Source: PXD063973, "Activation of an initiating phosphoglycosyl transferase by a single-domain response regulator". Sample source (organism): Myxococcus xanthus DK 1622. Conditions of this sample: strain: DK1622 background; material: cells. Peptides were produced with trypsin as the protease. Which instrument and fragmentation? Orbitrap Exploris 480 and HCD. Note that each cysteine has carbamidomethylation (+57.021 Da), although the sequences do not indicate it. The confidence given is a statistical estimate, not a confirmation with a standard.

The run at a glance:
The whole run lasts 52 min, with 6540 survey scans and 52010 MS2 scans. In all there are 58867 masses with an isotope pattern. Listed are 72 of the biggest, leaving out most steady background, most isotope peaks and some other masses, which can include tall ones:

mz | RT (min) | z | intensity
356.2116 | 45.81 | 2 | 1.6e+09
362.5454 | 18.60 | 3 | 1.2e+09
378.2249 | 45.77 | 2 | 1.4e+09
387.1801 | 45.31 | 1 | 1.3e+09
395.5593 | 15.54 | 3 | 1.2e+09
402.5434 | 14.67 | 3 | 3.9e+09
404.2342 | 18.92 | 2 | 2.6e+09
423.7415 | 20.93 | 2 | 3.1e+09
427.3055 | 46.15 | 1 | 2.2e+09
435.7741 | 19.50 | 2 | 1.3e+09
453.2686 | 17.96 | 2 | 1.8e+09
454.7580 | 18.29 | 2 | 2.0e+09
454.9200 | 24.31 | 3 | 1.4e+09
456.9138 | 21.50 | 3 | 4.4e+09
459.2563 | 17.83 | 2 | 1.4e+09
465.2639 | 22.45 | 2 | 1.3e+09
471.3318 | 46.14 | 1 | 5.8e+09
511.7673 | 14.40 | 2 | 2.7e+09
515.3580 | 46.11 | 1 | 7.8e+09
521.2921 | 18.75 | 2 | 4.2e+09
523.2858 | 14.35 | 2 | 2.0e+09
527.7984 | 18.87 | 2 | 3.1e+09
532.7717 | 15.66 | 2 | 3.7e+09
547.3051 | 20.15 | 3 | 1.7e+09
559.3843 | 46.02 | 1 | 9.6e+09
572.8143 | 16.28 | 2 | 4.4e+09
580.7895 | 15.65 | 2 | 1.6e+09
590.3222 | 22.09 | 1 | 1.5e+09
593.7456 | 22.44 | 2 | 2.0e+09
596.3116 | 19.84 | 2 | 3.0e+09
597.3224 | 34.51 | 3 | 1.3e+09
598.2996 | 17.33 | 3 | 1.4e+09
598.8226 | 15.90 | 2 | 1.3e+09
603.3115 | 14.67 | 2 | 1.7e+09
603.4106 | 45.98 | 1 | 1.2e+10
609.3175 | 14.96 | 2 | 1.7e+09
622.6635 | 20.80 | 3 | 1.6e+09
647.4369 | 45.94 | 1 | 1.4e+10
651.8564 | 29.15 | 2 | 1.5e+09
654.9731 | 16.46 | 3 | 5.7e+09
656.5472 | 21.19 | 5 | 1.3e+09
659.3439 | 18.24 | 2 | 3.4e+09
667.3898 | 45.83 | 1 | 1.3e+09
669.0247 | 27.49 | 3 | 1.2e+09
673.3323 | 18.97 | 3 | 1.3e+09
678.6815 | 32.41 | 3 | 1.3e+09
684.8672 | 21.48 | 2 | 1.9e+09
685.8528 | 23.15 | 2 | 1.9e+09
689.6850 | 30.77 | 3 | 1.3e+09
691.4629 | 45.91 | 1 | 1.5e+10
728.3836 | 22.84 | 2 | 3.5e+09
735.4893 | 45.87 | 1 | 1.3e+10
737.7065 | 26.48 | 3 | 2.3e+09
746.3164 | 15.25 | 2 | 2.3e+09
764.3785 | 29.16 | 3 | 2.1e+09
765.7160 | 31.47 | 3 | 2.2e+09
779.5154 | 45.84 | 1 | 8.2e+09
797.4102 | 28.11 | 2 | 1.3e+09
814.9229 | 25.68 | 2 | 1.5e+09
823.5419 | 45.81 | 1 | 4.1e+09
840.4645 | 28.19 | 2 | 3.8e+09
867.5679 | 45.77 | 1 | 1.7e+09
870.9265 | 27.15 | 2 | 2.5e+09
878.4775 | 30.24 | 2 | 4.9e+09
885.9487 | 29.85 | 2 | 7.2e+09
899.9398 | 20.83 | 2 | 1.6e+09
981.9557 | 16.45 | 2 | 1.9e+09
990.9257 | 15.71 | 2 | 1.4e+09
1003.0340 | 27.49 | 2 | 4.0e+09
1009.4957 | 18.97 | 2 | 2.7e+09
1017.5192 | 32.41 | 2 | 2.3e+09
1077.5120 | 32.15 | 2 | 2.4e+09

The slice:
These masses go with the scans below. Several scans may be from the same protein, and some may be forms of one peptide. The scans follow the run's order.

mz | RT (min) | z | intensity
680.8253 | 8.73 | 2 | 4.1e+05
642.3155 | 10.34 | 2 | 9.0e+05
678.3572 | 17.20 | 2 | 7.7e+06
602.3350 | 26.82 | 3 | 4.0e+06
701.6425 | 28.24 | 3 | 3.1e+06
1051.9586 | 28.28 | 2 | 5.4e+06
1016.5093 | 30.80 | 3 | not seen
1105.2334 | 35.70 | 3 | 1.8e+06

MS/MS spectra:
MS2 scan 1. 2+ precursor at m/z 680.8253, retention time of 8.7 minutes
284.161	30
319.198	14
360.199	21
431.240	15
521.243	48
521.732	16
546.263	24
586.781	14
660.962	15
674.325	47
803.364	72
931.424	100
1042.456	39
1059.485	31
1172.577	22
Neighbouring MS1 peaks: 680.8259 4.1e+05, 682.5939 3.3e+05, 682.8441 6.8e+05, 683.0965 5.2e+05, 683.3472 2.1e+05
Peak identities: b_3-H2O (284.161) | y_3 (360.199) | y_4 (431.240) | y_9-H2O 2+ (521.243) | y_9-NH3 2+ (521.732) | y_5 (546.263) | y_10 2+ (586.781) | y_6 (674.325) | y_7 (803.364) | y_8 (931.424) | y_9-NH3 (1042.456) | y_9 (1059.485) | y_10 (1172.577)
Likeliest peptide: TSLQQEQDANAR, 99%

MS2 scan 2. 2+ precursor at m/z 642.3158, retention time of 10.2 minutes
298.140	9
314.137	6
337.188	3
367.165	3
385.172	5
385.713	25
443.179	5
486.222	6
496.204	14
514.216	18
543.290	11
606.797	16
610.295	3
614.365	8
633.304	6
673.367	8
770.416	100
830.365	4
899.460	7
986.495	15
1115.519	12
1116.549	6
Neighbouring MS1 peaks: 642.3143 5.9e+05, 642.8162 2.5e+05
Peak identities: b_3 (298.140) | PES internal (314.137) | y_7 2+ (337.188) | b_4-H2O (367.165) | b_4 (385.172) | y_8 2+ (385.713) | PESE internal (443.179) | a_5 (486.222) | b_5-H2O (496.204) | b_5 (514.216) | y_12 2+ (606.797) | precursor-H2O 2+ (633.304) | y_7 (673.367) | y_8 (770.416) | y_9 (899.460) | y_10 (986.495)
Likeliest peptide: APESEPPSAATAR, 99%

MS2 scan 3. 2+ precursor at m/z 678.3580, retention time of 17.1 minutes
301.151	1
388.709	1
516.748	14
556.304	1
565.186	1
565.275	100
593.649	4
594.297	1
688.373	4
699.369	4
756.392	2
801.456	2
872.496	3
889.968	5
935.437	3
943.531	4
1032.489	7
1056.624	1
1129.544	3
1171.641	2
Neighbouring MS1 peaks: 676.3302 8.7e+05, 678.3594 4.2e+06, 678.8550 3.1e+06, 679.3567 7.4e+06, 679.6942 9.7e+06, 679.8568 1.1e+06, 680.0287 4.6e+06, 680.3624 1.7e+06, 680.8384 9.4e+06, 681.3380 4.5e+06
Peak identities: y_10 2+ (516.748) | y_11 2+ (565.275) | y_9 (935.437) | y_10 (1032.489) | y_11 (1129.544)
Likeliest peptide: LLPPGGASVQCTR, 90%

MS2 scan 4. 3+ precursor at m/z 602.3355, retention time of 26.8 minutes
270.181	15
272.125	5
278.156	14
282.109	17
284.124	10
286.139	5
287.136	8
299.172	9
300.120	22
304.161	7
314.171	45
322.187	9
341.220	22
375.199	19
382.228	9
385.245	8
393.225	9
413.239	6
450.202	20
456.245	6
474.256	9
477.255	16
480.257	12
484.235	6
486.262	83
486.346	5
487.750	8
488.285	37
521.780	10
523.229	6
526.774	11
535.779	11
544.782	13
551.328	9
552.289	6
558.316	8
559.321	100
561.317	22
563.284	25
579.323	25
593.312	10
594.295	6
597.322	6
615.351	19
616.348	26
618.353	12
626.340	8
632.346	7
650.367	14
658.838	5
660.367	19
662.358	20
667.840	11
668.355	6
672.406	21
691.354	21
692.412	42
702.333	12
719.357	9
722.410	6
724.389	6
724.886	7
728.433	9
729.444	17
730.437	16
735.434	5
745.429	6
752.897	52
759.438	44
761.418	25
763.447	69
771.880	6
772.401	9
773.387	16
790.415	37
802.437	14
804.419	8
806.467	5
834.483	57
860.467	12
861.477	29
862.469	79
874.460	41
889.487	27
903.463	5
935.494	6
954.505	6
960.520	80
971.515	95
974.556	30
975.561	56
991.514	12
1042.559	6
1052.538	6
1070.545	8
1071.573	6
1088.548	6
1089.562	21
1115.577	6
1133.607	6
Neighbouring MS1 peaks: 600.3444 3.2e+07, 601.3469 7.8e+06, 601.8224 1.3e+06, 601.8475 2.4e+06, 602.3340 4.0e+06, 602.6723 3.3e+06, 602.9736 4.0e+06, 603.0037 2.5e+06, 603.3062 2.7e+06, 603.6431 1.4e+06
Peak identities: PDS-H2O internal (282.109) | APD internal (284.124) | y_2-NH3 (287.136) | PDS internal (300.120) | y_2 (304.161) | LAE internal (314.171) | b_3 (322.187) | y_3 (375.199) | b_8 2+ (382.228) | SLAL internal (385.245) | b_4 (393.225) | y_9-H2O 2+ (477.255) | b_5 (480.257) | y_9 2+ (486.262) | y_4 (488.285) | y_10 2+ (521.780) | a_6 (551.328) | y_5 (559.321) | b_6-H2O (561.317) | b_6 (579.323) | PDSLAL internal (597.322) | y_6 (672.406) | b_7 (692.412) | b_8-H2O (745.429) | y_7 (759.438) | b_8 (763.447) | b_9 (834.483) | y_8 (874.460) | y_9 (971.515) | y_10 (1042.559) | b_12-H2O (1115.577) | b_12 (1133.607)
Likeliest peptide: ALHASVLAAPDSLALAER, 99%
Further peaks fit a co-eluting peptide: IGVMFGNPETTTGGNALK/3 at m/z 602.97, with b_3 (270.181) | y_7 (660.367) | b_7 (719.357) | y_8 (761.418) | y_9 (862.469)

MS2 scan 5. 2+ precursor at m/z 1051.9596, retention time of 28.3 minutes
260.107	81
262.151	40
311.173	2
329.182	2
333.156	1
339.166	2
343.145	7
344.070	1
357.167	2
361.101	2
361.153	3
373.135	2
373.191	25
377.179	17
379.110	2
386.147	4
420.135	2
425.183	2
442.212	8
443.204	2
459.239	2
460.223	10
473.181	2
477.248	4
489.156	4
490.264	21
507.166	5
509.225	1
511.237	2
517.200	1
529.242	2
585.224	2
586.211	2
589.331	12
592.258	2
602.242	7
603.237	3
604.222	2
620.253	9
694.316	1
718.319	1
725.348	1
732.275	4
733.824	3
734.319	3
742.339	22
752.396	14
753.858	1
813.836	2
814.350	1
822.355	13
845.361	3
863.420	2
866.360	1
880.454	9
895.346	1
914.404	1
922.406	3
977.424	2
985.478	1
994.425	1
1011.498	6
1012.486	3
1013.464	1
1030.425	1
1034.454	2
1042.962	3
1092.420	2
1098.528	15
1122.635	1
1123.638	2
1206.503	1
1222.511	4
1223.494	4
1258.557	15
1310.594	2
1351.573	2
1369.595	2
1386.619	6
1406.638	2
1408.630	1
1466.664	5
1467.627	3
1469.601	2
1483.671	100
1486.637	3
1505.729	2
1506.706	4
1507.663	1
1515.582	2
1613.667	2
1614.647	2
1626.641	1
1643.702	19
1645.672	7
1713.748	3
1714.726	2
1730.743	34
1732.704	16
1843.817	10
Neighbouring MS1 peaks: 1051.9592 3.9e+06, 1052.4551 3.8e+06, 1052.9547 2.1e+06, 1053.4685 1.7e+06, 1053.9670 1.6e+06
Peak identities: b_2 (260.107) | y_2 (262.151) | QIS-H2O internal (311.173) | QIS internal (329.182) | ISC-H2O internal (343.145) | CSM-H2O internal (361.101) | ISC internal (361.153) | b_3 (373.191) | y_3 (377.179) | CSM internal (379.110) | b_4-H2O (442.212) | b_4 (460.223) | SCPQ internal (473.181) | y_4 (490.264) | y_5 (589.331) | a_5 (592.258) | b_5-H2O (602.242) | PQCSM internal (604.222) | b_5 (620.253) | y_12-NH3 2+ (733.824) | y_12-NH3 2+ 13C (734.319) | y_12 2+ (742.339) | y_6 (752.396) | y_13-NH3 2+ (813.836) | y_13 2+ (822.355) | b_7 (845.361) | y_7-NH3 (863.420) | y_7 (880.454) | y_15 2+ (922.406) | y_8 (1011.498) | precursor-H2O 2+ (1042.962) | b_9 (1092.420) | y_9 (1098.528) | y_10 (1258.557) | y_11-NH3 (1369.595) | y_11 (1386.619) | y_12 (1483.671) | b_13 (1613.667) | y_13 (1643.702) | y_14 (1730.743) | y_15 (1843.817)
Likeliest peptide: MQISCPQCSMQYVLDSR, 99%

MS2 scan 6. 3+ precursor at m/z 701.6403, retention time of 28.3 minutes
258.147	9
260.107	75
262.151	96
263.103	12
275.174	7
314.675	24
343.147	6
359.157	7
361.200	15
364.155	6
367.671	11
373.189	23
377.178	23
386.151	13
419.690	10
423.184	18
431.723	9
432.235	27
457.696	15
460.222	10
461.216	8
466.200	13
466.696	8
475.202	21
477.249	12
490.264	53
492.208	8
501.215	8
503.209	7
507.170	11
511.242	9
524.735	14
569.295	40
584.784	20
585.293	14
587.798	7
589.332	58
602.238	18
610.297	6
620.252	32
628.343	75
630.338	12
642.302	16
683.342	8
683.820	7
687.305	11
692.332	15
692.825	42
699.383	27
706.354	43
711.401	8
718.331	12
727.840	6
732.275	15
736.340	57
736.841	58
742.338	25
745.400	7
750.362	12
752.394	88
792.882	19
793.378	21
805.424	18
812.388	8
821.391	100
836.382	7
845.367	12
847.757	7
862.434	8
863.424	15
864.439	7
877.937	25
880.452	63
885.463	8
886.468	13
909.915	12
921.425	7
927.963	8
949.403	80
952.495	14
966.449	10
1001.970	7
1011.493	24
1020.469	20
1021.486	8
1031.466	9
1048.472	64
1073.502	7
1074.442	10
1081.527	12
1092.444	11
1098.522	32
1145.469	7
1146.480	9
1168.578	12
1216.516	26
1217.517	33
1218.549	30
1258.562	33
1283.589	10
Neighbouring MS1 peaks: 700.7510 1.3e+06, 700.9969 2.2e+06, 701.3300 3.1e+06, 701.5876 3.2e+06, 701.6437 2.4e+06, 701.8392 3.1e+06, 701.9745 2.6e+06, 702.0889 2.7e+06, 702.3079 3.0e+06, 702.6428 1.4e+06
The same neutral mass as scan 5, in a different charge state and at about the same time. Shared peaks include that scan's y_4, y_5, y_6, y_7, y_8, y_9, y_10 and y_12 2+.
Peak identities: b_2 (260.107) | y_2 (262.151) | b_3 (373.189) | y_3 (377.178) | CPQ internal (386.151) | y_7-H2O 2+ (431.723) | b_4 (460.222) | y_4 (490.264) | QCSM internal (507.170) | y_5 (589.332) | b_5-H2O (602.238) | b_5 (620.252) | y_12 2+ (742.338) | y_6 (752.394) | b_7 (845.367) | y_7-H2O (862.434) | y_7-NH3 (863.424) | y_7 (880.452) | y_8 (1011.493) | y_9 (1098.522) | y_10 (1258.562)
Likeliest peptide: MQISCPQCSMQYVLDSR, 99%
Further peaks fit a co-eluting peptide: DFTDRDAQVLGLSTDSEFVHHAWR/4 at m/z 701.33, with b_2 (263.103) | y_2 (361.200) | y_3 (432.235) | y_4 (569.295) | y_5 (706.354) | y_6 (805.424) | b_8 (949.403) | y_7 (952.495) | b_9 (1048.472) | y_8 (1081.527) | y_10 (1283.589)

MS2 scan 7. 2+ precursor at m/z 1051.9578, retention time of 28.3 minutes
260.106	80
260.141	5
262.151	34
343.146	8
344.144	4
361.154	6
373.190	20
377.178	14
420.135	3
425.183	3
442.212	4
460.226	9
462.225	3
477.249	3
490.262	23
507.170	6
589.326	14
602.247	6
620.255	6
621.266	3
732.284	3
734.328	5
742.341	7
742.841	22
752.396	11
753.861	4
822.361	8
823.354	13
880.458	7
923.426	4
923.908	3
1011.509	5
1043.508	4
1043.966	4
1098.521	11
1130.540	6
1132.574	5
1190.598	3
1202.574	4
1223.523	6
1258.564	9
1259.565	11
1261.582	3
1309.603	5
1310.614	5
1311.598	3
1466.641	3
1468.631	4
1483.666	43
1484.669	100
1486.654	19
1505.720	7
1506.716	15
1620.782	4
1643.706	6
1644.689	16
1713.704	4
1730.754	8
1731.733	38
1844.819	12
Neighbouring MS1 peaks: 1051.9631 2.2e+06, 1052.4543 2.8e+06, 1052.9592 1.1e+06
Same neutral mass as scan 6, at another charge and at about the same time. Shared peaks include that scan's y_4, y_5, y_6, y_7, y_8, y_9, y_10 and y_12 2+.
Peak identities: b_2 (260.106) | y_2 (262.151) | ISC-H2O internal (343.146) | ISC internal (361.154) | b_3 (373.190) | y_3 (377.178) | b_4-H2O (442.212) | b_4 (460.226) | y_4 (490.262) | QCSM internal (507.170) | y_5 (589.326) | b_5-H2O (602.247) | b_5 (620.255) | y_10-NH3 2+ (621.266) | PQCSMQ internal (732.284) | y_12 2+ (742.341) | y_6 (752.396) | y_13 2+ (822.361) | y_7 (880.458) | y_8 (1011.509) | y_9 (1098.521) | y_10 (1258.564) | y_10 13C (1259.565) | y_12-NH3 (1466.641) | y_12 (1483.666) | y_13 (1643.706) | y_14-NH3 (1713.704) | y_14 (1730.754)
Likeliest peptide: MQISCPQCSMQYVLDSR, 99%

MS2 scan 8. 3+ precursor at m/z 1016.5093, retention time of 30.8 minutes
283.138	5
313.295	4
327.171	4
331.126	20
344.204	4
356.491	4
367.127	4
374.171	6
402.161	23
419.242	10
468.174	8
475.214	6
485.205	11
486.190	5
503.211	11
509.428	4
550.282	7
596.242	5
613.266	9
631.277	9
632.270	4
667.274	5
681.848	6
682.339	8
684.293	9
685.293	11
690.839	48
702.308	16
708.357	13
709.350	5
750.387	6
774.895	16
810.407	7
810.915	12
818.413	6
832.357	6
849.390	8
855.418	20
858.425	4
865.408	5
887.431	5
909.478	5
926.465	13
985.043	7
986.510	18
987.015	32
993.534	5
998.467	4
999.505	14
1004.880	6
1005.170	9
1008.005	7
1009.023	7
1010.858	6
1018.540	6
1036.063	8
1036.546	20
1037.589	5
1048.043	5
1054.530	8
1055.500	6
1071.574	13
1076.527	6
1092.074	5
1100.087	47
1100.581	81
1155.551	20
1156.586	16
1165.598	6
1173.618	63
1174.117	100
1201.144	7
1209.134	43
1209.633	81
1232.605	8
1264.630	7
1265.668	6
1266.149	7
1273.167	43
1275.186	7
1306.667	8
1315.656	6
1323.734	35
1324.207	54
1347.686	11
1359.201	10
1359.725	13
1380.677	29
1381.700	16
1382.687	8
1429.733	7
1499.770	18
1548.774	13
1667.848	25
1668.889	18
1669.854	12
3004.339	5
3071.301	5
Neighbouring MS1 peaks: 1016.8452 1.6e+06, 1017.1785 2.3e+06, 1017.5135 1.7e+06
Peak identities: b_3 (331.126) | a_4 (374.171) | b_4 (402.161) | y_3 (419.242) | a_5 (475.214) | b_5-H2O (485.205) | b_5-NH3 (486.190) | b_5 (503.211) | y_4 (550.282) | b_6-H2O (613.266) | b_6 (631.277) | y_12-H2O 2+ (681.848) | y_12-NH3 2+ (682.339) | b_7-H2O (684.293) | y_12 2+ (690.839) | b_7 (702.308) | y_6 (708.357) | b_15 2+ (750.387) | y_14 2+ (774.895) | y_15 2+ (810.407) | y_15 2+ 13C (810.915) | b_8-NH3 (832.357) | b_8 (849.390) | y_7 (855.418) | y_8 (926.465) | y_18 2+ (986.510) | y_18 2+ 13C (987.015) | y_19 2+ (1036.063) | y_9 (1054.530) | y_20 2+ (1071.574) | y_21 2+ (1100.087) | y_21 2+ 13C (1100.581) | y_10 (1155.551) | y_22 2+ (1173.618) | y_22 2+ 13C (1174.117) | y_23 2+ (1209.134) | y_23 2+ 13C (1209.633) | b_12 (1232.605) | y_24-NH3 2+ (1264.630) | y_24 2+ (1273.167) | y_26 2+ (1359.201) | y_12 (1380.677) | b_15 (1499.770) | y_14 (1548.774) | b_17 (1667.848)
Likeliest peptide: TDNATQAFGAVRPVAPAPQTQAFGTMPFR, 99%

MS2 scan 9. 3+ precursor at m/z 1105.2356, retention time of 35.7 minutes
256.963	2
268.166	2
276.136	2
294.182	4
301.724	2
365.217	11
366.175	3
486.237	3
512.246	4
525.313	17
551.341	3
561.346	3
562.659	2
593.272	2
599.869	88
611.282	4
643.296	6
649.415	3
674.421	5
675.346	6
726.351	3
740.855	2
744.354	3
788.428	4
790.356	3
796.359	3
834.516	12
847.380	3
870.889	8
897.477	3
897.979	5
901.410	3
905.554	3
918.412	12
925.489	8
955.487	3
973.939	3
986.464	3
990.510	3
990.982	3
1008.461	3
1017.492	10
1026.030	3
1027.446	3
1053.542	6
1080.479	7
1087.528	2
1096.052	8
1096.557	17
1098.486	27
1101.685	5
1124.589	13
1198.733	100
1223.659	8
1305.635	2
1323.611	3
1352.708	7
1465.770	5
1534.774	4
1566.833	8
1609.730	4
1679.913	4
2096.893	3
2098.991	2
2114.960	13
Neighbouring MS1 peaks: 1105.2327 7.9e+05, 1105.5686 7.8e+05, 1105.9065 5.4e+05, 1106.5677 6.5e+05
Peak identities: AVP internal (268.166) | FGA internal (276.136) | VPP internal (294.182) | AVPP internal (365.217) | PGAGTQ internal (512.246) | y_5 (525.313) | y_11 2+ (551.341) | b_8-H2O (593.272) | y_12 2+ (599.869) | b_8 (611.282) | y_13 2+ (649.415) | y_8 (834.516) | y_9 (905.554) | b_13 (1027.446) | y_35 3+ (1053.542) | b_14-H2O (1080.479) | b_14 (1098.486) | y_11 (1101.685) | y_12 (1198.733) | b_17 (1323.611) | b_20 (1609.730) | b_25 (2114.960)
Likeliest peptide: GPAADAGASSQGGAPGAGTQMFGAVPPVAPVIPPVGR isolated at M+1, 90%

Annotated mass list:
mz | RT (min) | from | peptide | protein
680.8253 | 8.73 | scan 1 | TSLQQEQDANAR | Zinc finger/thioredoxin putative domain-containing protein (Q1D6Q8)
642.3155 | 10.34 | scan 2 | APESEPPSAATAR | Zinc finger/thioredoxin putative domain-containing protein (Q1D6Q8)
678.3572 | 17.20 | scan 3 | LLPPGGASVQCTR | Zinc finger/thioredoxin putative domain-containing protein (Q1D6Q8)
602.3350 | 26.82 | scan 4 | ALHASVLAAPDSLALAER | Zinc finger/thioredoxin putative domain-containing protein (Q1D6Q8)
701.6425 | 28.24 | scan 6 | MQISCPQCSMQYVLDSR | Zinc finger/thioredoxin putative domain-containing protein (Q1D6Q8)
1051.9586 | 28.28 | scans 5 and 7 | MQISCPQCSMQYVLDSR | Zinc finger/thioredoxin putative domain-containing protein (Q1D6Q8)
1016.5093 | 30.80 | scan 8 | TDNATQAFGAVRPVAPAPQTQAFGTMPFR | Zinc finger/thioredoxin putative domain-containing protein (Q1D6Q8)
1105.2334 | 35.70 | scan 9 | GPAADAGASSQGGAPGAGTQMFGAVPPVAPVIPPVGR isolated at M+1 | Zinc finger/thioredoxin putative domain-containing protein (Q1D6Q8)

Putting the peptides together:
- Scans 1, 2, 3, 4, 5, 6, 7, 8 and 9: 7 peptides of Zinc finger/thioredoxin putative domain-containing protein (MXAN_3468, Q1D6Q8). These scans cover residues 1-30, 183-248, 608-619, 645-657 and 662-679 of its 777 residues.